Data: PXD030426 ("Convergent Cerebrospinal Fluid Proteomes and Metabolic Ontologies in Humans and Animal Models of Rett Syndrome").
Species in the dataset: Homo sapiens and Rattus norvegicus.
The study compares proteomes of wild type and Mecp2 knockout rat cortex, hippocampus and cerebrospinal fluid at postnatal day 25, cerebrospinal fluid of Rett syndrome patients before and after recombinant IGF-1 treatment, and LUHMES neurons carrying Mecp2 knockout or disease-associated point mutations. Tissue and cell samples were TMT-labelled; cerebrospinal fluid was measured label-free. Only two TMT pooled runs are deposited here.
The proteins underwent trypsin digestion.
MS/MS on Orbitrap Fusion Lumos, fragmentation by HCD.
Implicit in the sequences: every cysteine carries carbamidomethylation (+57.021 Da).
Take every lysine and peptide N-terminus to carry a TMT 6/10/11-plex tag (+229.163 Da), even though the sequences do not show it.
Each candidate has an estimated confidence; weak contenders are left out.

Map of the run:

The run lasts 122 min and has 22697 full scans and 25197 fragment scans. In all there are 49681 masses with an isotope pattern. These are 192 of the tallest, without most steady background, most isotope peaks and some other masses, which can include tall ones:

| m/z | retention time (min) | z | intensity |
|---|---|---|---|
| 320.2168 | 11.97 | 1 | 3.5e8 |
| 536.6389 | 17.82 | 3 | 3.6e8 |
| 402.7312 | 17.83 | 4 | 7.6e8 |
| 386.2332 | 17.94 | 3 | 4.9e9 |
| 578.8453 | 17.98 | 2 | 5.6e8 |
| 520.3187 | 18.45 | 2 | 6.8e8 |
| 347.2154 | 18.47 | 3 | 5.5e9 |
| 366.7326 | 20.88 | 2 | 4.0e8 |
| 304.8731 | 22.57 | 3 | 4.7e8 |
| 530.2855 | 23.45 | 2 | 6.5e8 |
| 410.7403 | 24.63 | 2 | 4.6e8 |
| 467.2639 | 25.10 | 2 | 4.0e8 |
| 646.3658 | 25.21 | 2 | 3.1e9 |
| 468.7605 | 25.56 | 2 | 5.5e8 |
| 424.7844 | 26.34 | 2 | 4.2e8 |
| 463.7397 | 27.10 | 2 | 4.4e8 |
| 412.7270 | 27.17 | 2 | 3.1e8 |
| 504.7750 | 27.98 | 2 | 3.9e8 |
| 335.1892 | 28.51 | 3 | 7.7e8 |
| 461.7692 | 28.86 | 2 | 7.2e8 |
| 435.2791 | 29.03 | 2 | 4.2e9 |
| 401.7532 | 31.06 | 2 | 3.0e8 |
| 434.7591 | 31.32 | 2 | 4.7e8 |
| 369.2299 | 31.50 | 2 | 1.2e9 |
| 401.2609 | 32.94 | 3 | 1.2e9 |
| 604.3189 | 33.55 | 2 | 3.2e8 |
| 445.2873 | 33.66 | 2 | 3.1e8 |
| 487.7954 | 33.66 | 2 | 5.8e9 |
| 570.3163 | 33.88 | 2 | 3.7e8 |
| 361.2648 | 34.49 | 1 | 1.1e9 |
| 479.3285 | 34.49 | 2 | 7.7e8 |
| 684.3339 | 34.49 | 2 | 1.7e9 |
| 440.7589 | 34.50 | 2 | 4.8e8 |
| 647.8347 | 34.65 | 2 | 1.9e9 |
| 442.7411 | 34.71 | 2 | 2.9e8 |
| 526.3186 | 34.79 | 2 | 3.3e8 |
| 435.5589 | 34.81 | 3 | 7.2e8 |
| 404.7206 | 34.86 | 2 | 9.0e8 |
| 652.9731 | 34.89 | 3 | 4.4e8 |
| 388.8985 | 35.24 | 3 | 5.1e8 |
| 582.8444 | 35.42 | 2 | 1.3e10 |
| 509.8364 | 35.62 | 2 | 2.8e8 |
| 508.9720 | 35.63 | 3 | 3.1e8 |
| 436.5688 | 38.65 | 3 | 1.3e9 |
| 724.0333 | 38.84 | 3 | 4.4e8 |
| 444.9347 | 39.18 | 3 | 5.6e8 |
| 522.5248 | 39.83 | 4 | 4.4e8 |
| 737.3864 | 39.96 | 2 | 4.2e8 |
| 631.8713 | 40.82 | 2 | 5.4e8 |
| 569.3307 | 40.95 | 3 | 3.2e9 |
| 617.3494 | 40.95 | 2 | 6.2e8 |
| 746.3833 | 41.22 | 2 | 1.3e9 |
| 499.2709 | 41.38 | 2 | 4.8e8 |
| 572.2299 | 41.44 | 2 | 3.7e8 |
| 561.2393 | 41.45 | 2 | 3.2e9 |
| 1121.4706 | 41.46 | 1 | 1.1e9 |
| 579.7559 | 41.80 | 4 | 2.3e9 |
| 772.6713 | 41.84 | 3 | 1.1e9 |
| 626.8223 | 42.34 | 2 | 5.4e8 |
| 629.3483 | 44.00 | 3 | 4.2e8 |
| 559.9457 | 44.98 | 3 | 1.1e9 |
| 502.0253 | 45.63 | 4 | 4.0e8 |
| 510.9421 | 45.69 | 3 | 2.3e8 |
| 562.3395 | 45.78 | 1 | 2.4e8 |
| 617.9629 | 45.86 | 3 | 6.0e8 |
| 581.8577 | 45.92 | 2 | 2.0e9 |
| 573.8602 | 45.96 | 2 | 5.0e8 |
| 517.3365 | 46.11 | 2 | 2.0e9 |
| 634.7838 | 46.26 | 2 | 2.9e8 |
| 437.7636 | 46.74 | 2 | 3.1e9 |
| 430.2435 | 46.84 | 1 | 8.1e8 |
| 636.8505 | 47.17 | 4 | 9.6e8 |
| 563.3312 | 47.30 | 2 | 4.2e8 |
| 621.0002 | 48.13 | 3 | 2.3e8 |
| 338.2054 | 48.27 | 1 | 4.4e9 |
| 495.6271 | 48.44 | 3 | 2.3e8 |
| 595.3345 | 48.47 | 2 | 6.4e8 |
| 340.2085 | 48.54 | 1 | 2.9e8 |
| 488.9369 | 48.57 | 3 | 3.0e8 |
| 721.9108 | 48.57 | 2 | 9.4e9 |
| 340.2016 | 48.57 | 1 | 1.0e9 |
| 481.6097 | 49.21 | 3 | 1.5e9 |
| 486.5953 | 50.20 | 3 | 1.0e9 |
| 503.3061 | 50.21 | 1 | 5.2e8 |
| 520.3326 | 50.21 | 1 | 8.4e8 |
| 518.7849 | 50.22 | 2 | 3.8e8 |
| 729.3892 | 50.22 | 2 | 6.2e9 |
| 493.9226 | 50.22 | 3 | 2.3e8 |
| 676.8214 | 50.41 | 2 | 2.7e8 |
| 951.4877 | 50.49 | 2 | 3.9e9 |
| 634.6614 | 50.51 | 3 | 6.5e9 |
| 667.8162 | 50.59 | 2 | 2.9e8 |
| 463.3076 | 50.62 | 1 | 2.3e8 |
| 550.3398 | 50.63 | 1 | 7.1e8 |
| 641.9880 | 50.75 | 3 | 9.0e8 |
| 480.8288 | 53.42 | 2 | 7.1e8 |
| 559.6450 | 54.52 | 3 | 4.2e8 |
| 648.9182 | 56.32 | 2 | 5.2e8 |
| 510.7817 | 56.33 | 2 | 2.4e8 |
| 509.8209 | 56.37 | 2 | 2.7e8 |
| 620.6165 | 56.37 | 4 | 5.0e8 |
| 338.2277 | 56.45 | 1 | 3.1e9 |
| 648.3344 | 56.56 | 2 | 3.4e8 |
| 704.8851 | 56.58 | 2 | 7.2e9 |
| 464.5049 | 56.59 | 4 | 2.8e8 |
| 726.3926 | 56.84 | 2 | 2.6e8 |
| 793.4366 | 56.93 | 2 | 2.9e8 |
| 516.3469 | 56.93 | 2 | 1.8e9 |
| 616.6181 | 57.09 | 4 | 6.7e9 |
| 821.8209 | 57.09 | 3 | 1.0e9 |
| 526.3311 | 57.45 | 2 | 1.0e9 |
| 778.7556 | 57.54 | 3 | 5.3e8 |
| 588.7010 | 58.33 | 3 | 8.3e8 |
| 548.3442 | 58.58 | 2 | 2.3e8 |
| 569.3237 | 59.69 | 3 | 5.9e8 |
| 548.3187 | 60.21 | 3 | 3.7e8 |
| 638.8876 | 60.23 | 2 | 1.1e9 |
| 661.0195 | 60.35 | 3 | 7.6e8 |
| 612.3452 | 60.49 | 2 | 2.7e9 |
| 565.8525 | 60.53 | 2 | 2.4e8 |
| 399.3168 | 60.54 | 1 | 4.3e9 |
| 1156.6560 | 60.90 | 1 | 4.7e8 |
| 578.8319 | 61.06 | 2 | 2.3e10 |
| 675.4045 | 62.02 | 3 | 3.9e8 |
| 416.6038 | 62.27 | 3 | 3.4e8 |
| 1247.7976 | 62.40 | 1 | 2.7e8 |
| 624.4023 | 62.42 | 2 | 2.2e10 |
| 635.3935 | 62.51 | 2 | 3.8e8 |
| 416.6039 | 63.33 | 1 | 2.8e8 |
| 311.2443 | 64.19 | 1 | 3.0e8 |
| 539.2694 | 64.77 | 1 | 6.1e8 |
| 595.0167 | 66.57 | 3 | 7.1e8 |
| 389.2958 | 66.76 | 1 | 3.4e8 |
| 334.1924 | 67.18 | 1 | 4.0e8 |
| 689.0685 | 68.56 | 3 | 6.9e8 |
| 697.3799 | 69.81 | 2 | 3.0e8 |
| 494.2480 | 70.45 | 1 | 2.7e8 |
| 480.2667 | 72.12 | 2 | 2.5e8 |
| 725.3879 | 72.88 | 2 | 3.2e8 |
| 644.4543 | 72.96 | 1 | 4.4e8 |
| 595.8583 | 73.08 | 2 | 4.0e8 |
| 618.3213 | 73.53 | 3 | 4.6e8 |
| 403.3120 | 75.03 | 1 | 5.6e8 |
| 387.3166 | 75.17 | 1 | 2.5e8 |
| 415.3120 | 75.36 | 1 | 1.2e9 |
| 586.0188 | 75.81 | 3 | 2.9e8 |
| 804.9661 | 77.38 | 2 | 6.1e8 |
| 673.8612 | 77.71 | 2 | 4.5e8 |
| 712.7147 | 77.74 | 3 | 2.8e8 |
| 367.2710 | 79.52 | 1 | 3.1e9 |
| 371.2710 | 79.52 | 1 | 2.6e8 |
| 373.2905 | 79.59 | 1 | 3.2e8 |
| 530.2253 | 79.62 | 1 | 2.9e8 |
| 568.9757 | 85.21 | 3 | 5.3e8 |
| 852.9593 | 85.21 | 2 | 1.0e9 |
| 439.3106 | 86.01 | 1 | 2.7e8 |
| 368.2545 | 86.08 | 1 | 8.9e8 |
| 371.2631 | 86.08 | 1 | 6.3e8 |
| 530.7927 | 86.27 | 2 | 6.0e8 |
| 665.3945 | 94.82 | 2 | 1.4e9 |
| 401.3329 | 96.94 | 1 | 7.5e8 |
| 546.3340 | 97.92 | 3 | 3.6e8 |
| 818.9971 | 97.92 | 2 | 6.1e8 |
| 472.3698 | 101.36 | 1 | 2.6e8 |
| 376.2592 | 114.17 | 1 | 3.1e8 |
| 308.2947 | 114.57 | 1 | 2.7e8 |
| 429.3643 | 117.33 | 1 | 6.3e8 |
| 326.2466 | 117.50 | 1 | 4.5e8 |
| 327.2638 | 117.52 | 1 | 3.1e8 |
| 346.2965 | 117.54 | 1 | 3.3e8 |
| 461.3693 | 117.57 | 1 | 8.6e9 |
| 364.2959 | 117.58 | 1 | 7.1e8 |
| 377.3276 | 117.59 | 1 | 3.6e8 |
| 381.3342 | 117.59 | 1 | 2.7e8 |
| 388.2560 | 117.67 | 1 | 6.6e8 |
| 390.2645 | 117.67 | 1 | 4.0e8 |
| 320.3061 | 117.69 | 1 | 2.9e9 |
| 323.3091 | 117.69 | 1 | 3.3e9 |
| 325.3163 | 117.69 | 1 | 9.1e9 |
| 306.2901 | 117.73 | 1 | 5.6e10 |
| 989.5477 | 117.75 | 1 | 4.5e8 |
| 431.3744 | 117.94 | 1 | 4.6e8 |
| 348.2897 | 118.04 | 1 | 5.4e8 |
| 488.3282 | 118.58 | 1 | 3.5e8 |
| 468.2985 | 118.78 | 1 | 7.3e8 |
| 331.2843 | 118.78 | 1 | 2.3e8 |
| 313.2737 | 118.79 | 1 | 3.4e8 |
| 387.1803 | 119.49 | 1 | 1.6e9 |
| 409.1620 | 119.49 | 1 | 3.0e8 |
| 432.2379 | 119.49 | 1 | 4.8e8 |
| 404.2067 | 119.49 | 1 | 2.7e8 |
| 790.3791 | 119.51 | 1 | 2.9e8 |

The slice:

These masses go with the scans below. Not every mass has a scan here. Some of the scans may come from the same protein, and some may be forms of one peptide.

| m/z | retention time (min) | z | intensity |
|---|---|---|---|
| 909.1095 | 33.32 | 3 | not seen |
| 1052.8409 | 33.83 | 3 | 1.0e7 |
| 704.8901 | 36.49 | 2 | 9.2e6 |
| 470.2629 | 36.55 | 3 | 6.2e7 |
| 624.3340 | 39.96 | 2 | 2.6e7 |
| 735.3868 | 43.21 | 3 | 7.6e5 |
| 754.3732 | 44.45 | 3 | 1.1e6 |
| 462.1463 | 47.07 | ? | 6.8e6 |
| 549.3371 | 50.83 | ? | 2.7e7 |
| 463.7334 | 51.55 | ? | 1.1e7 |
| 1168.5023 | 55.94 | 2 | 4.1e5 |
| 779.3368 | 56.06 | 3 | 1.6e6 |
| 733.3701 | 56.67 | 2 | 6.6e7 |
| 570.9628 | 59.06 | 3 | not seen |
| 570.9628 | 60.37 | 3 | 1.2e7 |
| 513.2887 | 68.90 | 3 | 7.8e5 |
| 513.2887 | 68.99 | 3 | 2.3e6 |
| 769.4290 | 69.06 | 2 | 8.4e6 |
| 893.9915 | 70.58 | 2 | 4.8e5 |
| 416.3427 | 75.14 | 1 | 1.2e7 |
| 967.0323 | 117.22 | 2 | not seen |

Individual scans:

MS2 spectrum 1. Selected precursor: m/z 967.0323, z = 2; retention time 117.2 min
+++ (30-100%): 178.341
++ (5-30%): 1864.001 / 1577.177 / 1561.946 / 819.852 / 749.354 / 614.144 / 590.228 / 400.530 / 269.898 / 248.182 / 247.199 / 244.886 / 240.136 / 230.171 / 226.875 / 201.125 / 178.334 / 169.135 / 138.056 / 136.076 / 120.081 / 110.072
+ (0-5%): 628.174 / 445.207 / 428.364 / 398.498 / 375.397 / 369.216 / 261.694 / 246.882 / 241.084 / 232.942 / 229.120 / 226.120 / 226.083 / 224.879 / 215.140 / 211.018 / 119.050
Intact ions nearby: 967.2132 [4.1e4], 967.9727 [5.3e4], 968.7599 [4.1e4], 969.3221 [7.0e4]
Candidate: no reliable match

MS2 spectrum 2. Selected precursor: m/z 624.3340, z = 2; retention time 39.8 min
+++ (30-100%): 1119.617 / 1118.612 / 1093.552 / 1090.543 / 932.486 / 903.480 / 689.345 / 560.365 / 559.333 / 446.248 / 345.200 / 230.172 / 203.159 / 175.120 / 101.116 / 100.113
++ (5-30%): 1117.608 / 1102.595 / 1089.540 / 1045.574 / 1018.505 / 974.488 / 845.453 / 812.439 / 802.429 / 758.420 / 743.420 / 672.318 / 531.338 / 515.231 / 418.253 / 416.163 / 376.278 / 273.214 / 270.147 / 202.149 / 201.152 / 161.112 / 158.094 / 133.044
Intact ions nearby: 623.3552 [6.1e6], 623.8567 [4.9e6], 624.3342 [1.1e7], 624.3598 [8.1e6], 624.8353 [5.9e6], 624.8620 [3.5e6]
Candidate: DTLPSCAVR - 99%
Identified fragments:
| m/z | ion |
|---|---|
| 133.044 | imm. C(cam) |
| 158.094 | y1-NH3 |
| 175.120 | y1 |
| 230.172 | intact tag |
| 345.200 | b1 |
| 416.163 | int(PSCA) |
| 418.253 | a2 |
| 446.248 | b2 |
| 515.231 | int(PSCAV) |
| 531.338 | a3 |
| 559.333 | b3 |
| 672.318 | y6-NH3 |
| 689.345 | y6 |
| 743.420 | b5 |
| 802.429 | y7 |
| 903.480 | y8 |
| 974.488 | b7 |

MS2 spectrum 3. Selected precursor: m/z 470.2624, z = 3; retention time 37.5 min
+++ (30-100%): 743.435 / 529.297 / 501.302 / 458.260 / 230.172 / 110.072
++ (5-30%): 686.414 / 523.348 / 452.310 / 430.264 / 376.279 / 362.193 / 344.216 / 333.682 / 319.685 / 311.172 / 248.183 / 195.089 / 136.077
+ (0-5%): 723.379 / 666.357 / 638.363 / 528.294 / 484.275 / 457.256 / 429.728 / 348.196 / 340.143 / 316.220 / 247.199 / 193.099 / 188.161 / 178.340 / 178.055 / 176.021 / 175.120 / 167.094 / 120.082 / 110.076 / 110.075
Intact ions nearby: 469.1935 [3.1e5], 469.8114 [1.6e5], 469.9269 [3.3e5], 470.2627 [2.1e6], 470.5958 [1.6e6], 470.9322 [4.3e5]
Candidate: NNAHGYFK - 99%
Identified fragments:
| m/z | ion |
|---|---|
| 110.072 | imm. H |
| 120.082 | imm. F |
| 136.077 | imm. Y |
| 167.094 | int(HG-CO) |
| 195.089 | int(HG) |
| 230.172 | intact tag |
| 316.220 | a1 |
| 333.682 | b4²⁺ |
| 344.216 | b1 |
| 362.193 | b5²⁺ |
| 376.279 | y1 |
| 430.264 | a2 |
| 458.260 | b2 |
| 501.302 | a3 |
| 523.348 | y2 |
| 529.297 | b3 |
| 638.363 | a4 |
| 666.357 | b4 |
| 686.414 | y3 |
| 723.379 | b5 |
| 743.435 | y4 |

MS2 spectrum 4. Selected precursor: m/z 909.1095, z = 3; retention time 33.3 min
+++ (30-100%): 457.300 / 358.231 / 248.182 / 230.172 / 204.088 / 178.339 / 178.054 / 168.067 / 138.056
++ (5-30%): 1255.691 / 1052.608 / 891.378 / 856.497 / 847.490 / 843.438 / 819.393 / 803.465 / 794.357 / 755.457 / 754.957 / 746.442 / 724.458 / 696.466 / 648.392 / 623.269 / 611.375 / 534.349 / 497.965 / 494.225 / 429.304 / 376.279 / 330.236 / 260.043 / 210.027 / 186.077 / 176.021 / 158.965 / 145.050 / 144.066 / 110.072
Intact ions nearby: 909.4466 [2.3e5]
Candidate: QVPGLHN[Glycan:HexNAc2Hex5]GTK - 90%
Identified fragments:
| m/z | ion |
|---|---|
| 110.072 | imm. H |
| 138.056 | oxonium HexNAc fragment |
| 144.066 | oxonium HexNAc fragment |
| 168.067 | oxonium HexNAc-2H2O |
| 186.077 | oxonium HexNAc-H2O |
| 204.088 | oxonium HexNAc |
| 230.172 | intact tag |
| 330.236 | a1 |
| 358.231 | b1 |
| 376.279 | y1 |
| 429.304 | a2 |
| 457.300 | b2 |
| 534.349 | y3 |
| 611.375 | b4 |
| 648.392 | y4 |
| 696.466 | a5 |
| 724.458 | b5 |
| 754.957 | Y0²⁺ |
| 755.457 | Y0²⁺ isotope |
| 856.497 | Y1²⁺ |
| 1052.608 | y8 |

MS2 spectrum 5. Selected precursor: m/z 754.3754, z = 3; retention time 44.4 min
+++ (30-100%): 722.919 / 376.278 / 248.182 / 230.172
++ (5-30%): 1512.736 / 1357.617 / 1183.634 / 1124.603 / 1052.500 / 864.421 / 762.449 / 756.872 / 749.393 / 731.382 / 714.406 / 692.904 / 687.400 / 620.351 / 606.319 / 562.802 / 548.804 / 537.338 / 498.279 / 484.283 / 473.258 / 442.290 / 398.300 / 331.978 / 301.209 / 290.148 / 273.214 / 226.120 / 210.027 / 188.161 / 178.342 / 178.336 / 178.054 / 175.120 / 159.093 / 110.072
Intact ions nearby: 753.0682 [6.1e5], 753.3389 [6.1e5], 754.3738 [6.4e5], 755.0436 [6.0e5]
Candidate: APRPQSEESWDEEDK - 99%
Identified fragments:
| m/z | ion |
|---|---|
| 159.093 | imm. W |
| 230.172 | intact tag |
| 273.214 | a1 |
| 301.209 | b1 |
| 376.278 | y1 |
| 498.279 | b7²⁺ |
| 537.338 | b3-NH3 |
| 562.802 | b8²⁺ |
| 606.319 | b9²⁺ |
| 620.351 | y3 |
| 731.382 | y4-H2O |
| 749.393 | y4 |
| 756.872 | b11²⁺ |
| 762.449 | b5-NH3 |
| 864.421 | y5 |
| 1124.603 | b8 |
| 1512.736 | b11 |

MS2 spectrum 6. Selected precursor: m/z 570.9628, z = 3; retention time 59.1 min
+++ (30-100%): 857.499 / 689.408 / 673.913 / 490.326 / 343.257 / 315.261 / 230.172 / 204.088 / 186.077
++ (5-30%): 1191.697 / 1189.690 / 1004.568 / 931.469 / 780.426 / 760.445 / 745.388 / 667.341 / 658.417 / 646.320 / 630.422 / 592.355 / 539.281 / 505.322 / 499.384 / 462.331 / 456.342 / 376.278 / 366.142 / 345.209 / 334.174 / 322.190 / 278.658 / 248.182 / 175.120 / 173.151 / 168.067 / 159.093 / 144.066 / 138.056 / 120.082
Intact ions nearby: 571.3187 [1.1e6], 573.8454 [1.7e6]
Candidate: HN[Deamidated]GQIWVLENDR - 80%
Identified fragments:
| m/z | ion |
|---|---|
| 159.093 | imm. W |
| 175.120 | y1 |
| 230.172 | intact tag |
| 334.174 | b4²⁺ |
| 539.281 | b3 |
| 646.320 | y5 |
| 667.341 | b4 |
| 745.388 | y6 |
| 780.426 | b5 |
| 931.469 | y7 |

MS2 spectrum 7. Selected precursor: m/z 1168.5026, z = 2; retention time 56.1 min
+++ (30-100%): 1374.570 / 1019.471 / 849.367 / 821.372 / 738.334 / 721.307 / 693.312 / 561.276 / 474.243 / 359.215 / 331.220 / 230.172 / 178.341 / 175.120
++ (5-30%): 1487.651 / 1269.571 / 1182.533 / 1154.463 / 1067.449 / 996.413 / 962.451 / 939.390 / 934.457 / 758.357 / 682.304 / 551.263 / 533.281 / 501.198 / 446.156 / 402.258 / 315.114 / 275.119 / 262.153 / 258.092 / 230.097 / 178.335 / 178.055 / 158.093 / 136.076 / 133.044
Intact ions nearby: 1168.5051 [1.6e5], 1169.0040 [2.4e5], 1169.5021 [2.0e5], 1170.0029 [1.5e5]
Candidate: EDSCQLGYSAGPCMGMTSR - 99%
Identified fragments:
| m/z | ion |
|---|---|
| 133.044 | imm. C(cam) |
| 136.076 | imm. Y |
| 158.093 | y1-NH3 |
| 175.120 | y1 |
| 230.097 | int(PC-CO) |
| 230.172 | intact tag |
| 258.092 | int(PC) |
| 262.153 | y2 |
| 315.114 | int(GPC) |
| 331.220 | a1 |
| 359.215 | b1 |
| 446.156 | int(GPCM) |
| 474.243 | b2 |
| 533.281 | a3 |
| 551.263 | y5 |
| 561.276 | b3 |
| 682.304 | y6 |
| 693.312 | a4 |
| 721.307 | b4 |
| 821.372 | a5 |
| 849.367 | b5 |
| 934.457 | a6 |
| 939.390 | y8 |
| 962.451 | b6 |
| 996.413 | y9 |
| 1019.471 | b7 |
| 1067.449 | y10 |
| 1182.533 | b8 |
| 1269.571 | b9 |
| 1374.570 | y13 |
| 1487.651 | y14 |

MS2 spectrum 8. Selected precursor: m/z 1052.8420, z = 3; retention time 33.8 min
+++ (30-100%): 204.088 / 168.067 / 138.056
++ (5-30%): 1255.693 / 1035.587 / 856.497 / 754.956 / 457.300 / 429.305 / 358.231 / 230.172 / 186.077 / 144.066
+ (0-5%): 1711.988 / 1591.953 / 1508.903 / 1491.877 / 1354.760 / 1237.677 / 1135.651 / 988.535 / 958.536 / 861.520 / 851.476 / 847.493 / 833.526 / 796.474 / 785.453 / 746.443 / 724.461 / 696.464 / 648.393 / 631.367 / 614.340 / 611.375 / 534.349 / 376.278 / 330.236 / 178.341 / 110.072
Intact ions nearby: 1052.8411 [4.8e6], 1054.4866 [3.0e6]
Candidate: QVPGLHNGTK carrying about 1648 Da of N-glycan of unsettled composition - 90%
Identified fragments:
| m/z | ion |
|---|---|
| 110.072 | imm. H |
| 138.056 | oxonium HexNAc fragment |
| 144.066 | oxonium HexNAc fragment |
| 168.067 | oxonium HexNAc-2H2O |
| 186.077 | oxonium HexNAc-H2O |
| 204.088 | oxonium HexNAc |
| 230.172 | intact tag |
| 330.236 | a1 |
| 358.231 | b1 |
| 376.278 | y1 |
| 429.305 | a2 |
| 457.300 | b2 |
| 534.349 | y3 |
| 611.375 | b4 |
| 631.367 | y4-NH3 |
| 648.393 | y4 |
| 696.464 | a5 |
| 724.461 | b5 |
| 754.956 | Y0²⁺ |
| 785.453 | y5 |
| 833.526 | a6 |
| 856.497 | Y1²⁺ |
| 861.520 | b6 |
| 958.536 | b7-NH3 |
| 1035.587 | y8-NH3 |
| 1508.903 | Y0 |
| 1711.988 | Y1 |

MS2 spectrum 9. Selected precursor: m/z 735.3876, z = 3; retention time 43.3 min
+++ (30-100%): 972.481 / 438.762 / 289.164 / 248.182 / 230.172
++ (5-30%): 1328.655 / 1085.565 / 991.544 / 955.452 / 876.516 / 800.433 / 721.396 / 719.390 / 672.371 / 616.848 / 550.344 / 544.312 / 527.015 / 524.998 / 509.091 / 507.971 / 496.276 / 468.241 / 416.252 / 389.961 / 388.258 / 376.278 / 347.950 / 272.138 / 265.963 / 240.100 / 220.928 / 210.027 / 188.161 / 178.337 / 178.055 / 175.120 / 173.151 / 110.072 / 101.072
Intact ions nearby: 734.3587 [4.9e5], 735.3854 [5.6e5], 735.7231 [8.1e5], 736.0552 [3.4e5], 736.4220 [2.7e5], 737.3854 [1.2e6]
Candidate: WQQQGDLQDTKENR - 99%
Identified fragments:
| m/z | ion |
|---|---|
| 101.072 | imm. Q |
| 175.120 | y1 |
| 230.172 | intact tag |
| 272.138 | y2-NH3 |
| 289.164 | y2 |
| 388.258 | a1 |
| 416.252 | b1 |
| 438.762 | y5²⁺ |
| 496.276 | y6²⁺ |
| 544.312 | b2 |
| 616.848 | y8²⁺ |
| 672.371 | b3 |
| 800.433 | b4 |
| 876.516 | y5 |
| 955.452 | b6-NH3 |
| 972.481 | b6 |
| 991.544 | y6 |
| 1085.565 | b7 |
| 1328.655 | b9 |

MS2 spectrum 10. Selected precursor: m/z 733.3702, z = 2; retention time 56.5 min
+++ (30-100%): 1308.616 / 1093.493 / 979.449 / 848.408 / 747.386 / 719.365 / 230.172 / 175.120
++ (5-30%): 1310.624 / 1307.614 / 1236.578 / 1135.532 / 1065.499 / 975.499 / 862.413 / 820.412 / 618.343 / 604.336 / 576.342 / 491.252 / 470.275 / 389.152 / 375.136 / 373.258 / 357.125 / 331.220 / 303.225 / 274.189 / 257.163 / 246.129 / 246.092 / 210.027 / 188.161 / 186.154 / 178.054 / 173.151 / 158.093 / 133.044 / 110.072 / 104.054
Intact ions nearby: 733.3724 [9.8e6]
Candidate: TCLDEMNVVR - 99%
Identified fragments:
| m/z | ion |
|---|---|
| 104.054 | imm. M |
| 133.044 | imm. C(cam) |
| 158.093 | y1-NH3 |
| 175.120 | y1 |
| 230.172 | intact tag |
| 246.092 | int(MN) |
| 257.163 | y2-NH3 |
| 274.189 | y2 |
| 303.225 | a1 |
| 331.220 | b1 |
| 357.125 | int(EMN-H2O) |
| 373.258 | y3 |
| 375.136 | int(EMN) |
| 389.152 | int(CLD) |
| 470.275 | y4-NH3 |
| 491.252 | b2 |
| 576.342 | a3 |
| 604.336 | b3 |
| 618.343 | y5 |
| 719.365 | b4 |
| 747.386 | y6 |
| 820.412 | a5 |
| 848.408 | b5 |
| 862.413 | y7 |
| 975.499 | y8 |
| 979.449 | b6 |
| 1065.499 | a7 |
| 1093.493 | b7 |
| 1135.532 | y9 |

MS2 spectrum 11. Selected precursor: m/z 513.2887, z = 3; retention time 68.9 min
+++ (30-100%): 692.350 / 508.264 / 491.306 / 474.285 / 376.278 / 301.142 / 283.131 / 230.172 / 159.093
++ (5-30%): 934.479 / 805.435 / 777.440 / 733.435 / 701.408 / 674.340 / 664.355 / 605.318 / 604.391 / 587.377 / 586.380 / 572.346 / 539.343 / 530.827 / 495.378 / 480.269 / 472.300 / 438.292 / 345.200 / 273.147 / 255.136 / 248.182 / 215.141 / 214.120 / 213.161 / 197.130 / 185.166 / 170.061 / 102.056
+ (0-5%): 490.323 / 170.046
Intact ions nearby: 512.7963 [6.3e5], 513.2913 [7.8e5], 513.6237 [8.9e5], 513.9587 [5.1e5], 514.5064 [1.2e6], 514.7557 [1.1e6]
Candidate: N[Deamidated]YPSLELDK - 99%
Identified fragments:
| m/z | ion |
|---|---|
| 102.056 | imm. E |
| 230.172 | intact tag |
| 345.200 | b1 |
| 376.278 | y1 |
| 480.269 | a2 |
| 491.306 | y2 |
| 508.264 | b2 |
| 586.380 | y3-H2O |
| 604.391 | y3 |
| 605.318 | b3 |
| 664.355 | a4 |
| 674.340 | b4-H2O |
| 692.350 | b4 |
| 733.435 | y4 |
| 777.440 | a5 |
| 805.435 | b5 |
| 934.479 | b6 |

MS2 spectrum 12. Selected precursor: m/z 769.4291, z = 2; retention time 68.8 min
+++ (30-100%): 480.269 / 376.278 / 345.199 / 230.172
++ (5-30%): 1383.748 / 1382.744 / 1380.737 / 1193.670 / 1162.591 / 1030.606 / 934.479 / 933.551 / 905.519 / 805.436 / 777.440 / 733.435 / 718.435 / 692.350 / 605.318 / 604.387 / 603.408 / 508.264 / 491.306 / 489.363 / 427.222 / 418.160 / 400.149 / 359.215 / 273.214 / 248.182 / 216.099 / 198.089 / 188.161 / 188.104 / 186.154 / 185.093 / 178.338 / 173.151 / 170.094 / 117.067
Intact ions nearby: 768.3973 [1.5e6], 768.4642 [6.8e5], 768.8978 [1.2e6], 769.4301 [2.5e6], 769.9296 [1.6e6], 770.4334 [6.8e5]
Same neutral mass as scan 11, at another charge and at about the same time. Shared peaks include that scan's b3, b4, b5, b6, y1, y2, y3 and y4.
Candidate: N[Deamidated]YPSLELDK - 99%
Identified fragments:
| m/z | ion |
|---|---|
| 185.093 | int(PS) |
| 230.172 | intact tag |
| 345.199 | b1 |
| 376.278 | y1 |
| 427.222 | int(PSLE) |
| 480.269 | a2 |
| 491.306 | y2 |
| 508.264 | b2 |
| 604.387 | y3 |
| 605.318 | b3 |
| 692.350 | b4 |
| 733.435 | y4 |
| 777.440 | a5 |
| 805.436 | b5 |
| 933.551 | y6 |
| 934.479 | b6 |
| 1030.606 | y7 |
| 1162.591 | b8 |
| 1193.670 | y8 |

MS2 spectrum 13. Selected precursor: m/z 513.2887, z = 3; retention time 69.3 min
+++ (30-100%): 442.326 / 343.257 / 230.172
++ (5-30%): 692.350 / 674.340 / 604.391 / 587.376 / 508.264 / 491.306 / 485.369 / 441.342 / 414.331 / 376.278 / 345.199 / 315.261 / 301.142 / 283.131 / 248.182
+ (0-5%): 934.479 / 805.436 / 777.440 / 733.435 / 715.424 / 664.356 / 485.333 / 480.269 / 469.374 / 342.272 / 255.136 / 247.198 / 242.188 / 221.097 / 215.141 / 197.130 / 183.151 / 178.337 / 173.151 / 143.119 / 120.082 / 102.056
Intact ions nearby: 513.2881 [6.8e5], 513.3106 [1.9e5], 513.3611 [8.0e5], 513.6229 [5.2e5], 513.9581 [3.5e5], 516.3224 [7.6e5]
Same precursor as scan 11 and at about the same time. The peaks in common include scan 11's b2, b4, b5, b6, y1, y2, y3 and y4.
Candidate: N[Deamidated]YPSLELDK - 99%
Identified fragments:
| m/z | ion |
|---|---|
| 102.056 | imm. E |
| 230.172 | intact tag |
| 345.199 | b1 |
| 376.278 | y1 |
| 480.269 | a2 |
| 491.306 | y2 |
| 508.264 | b2 |
| 604.391 | y3 |
| 664.356 | a4 |
| 674.340 | b4-H2O |
| 692.350 | b4 |
| 715.424 | y4-H2O |
| 733.435 | y4 |
| 777.440 | a5 |
| 805.436 | b5 |
| 934.479 | b6 |

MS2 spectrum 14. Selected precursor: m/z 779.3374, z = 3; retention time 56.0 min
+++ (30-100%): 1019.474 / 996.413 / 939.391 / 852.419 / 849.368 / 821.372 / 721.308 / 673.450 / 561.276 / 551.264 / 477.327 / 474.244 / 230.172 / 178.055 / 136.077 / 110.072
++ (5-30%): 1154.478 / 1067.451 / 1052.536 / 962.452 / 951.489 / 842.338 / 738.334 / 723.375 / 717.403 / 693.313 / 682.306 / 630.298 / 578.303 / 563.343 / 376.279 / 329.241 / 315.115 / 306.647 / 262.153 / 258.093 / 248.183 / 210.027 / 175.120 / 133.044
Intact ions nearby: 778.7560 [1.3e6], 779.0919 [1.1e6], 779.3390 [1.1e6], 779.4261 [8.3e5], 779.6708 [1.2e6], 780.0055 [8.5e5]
Same neutral mass as scan 7, at another charge and at about the same time. The peaks in common include that scan's b7, y1, y2, y5, y6, y8, y9 and y10.
Candidate: EDSCQLGYSAGPCMGMTSR - 99%
Identified fragments:
| m/z | ion |
|---|---|
| 133.044 | imm. C(cam) |
| 136.077 | imm. Y |
| 175.120 | y1 |
| 230.172 | intact tag |
| 258.093 | int(PC) |
| 262.153 | y2 |
| 315.115 | int(GPC) |
| 474.244 | b2 |
| 551.264 | y5 |
| 561.276 | b3 |
| 682.306 | y6 |
| 693.313 | a4 |
| 721.308 | b4 |
| 821.372 | a5 |
| 842.338 | y7 |
| 849.368 | b5 |
| 939.391 | y8 |
| 962.452 | b6 |
| 996.413 | y9 |
| 1019.474 | b7 |
| 1067.451 | y10 |
| 1154.478 | y11 |
Further peaks fit a co-eluting peptide: VYACEVTHQGLSSPVTK/3 at m/z 778.76, with y1 376.279, y2 477.327, b3 563.343, y4 673.450, b4 723.375, b5 852.419, b6 951.489, b7 1052.536

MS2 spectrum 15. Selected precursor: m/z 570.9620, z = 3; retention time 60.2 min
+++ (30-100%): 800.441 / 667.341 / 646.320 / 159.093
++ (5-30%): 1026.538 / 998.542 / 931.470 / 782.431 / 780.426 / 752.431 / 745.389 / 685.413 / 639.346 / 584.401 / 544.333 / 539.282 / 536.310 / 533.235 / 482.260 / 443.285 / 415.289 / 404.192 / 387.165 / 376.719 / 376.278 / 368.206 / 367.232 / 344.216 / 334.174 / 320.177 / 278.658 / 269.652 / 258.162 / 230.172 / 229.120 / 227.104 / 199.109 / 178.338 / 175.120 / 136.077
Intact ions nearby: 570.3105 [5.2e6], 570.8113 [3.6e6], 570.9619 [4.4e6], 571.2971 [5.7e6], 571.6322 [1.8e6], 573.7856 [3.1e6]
Candidate: HN[Deamidated]GQIWVLENDR - 99%
Identified fragments:
| m/z | ion |
|---|---|
| 159.093 | imm. W |
| 175.120 | y1 |
| 230.172 | intact tag |
| 334.174 | b4²⁺ |
| 367.232 | b1 |
| 387.165 | y3-NH3 |
| 404.192 | y3 |
| 482.260 | b2 |
| 533.235 | y4 |
| 539.282 | b3 |
| 639.346 | a4 |
| 646.320 | y5 |
| 667.341 | b4 |
| 745.389 | y6 |
| 752.431 | a5 |
| 780.426 | b5 |
| 931.470 | y7 |
| 1026.538 | y8-H2O |

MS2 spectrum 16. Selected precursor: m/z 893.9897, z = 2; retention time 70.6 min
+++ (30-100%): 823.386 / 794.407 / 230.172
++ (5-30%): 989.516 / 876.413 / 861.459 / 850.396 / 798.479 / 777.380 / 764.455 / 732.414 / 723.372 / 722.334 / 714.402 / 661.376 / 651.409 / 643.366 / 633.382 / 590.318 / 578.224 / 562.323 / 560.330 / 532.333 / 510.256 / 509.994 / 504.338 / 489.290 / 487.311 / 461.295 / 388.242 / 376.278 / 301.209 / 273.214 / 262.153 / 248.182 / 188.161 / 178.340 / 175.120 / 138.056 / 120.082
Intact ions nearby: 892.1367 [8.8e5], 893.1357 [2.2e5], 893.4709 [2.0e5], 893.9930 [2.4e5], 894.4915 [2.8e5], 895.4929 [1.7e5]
Candidate: ASTATAEQFFQK - 99%
Identified fragments:
| m/z | ion |
|---|---|
| 120.082 | imm. F |
| 230.172 | intact tag |
| 273.214 | a1 |
| 301.209 | b1 |
| 376.278 | y1 |
| 388.242 | b2 |
| 461.295 | a3 |
| 487.311 | y2-NH3 |
| 489.290 | b3 |
| 504.338 | y2 |
| 532.333 | a4 |
| 560.330 | b4 |
| 633.382 | a5 |
| 643.366 | b5-H2O |
| 651.409 | y3 |
| 661.376 | b5 |
| 714.402 | b6-H2O |
| 732.414 | b6 |
| 798.479 | y4 |
| 861.459 | b7 |
| 989.516 | b8 |

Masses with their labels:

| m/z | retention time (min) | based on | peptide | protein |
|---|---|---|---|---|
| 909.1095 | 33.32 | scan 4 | QVPGLHN[Glycan:HexNAc2Hex5]GTK | NELL2 |
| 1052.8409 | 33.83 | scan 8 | QVPGLHNGTK carrying about 1648 Da of N-glycan of unsettled composition | NELL2 |
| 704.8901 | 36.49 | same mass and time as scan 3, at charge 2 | NNAHGYFK | NELL2 |
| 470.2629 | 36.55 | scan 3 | NNAHGYFK | NELL2 |
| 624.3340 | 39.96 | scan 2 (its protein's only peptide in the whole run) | DTLPSCAVR | PGLYRP2 (rests on one peptide) |
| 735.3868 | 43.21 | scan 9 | WQQQGDLQDTKENR | CHGB |
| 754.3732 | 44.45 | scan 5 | APRPQSEESWDEEDK | CHGB |
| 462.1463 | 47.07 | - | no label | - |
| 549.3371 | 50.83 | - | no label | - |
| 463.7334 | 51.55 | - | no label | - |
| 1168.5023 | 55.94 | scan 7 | EDSCQLGYSAGPCMGMTSR | AMBP |
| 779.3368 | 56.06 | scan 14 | EDSCQLGYSAGPCMGMTSR | AMBP |
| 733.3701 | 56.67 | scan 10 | TCLDEMNVVR | NELL2 |
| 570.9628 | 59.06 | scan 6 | HN[Deamidated]GQIWVLENDR (uncertain) | NELL2, if the peptide is right |
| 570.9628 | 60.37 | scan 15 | HN[Deamidated]GQIWVLENDR | NELL2 |
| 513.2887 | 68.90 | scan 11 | N[Deamidated]YPSLELDK | CHGB |
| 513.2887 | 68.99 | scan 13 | N[Deamidated]YPSLELDK | CHGB |
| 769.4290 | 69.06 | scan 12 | N[Deamidated]YPSLELDK | CHGB |
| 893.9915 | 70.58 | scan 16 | ASTATAEQFFQK | NELL2 |
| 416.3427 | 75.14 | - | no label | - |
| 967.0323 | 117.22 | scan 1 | no label | - |

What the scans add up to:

- Scans 3, 4, 8, 10, 15 and 16: 5 peptides of Protein kinase C-binding protein NELL2 (NELL2, Q99435, Homo sapiens). These scans cover residues 47-56, 69-80, 195-202, 648-659 and 772-781 of its 816 residues. Scan 6 may belong here too.
- Scans 5, 9, 11, 12 and 13: 3 peptides of Secretogranin-1 (CHGB, P05060, Homo sapiens). These scans cover residues 372-386, 388-396 and 483-496 of its 677 residues.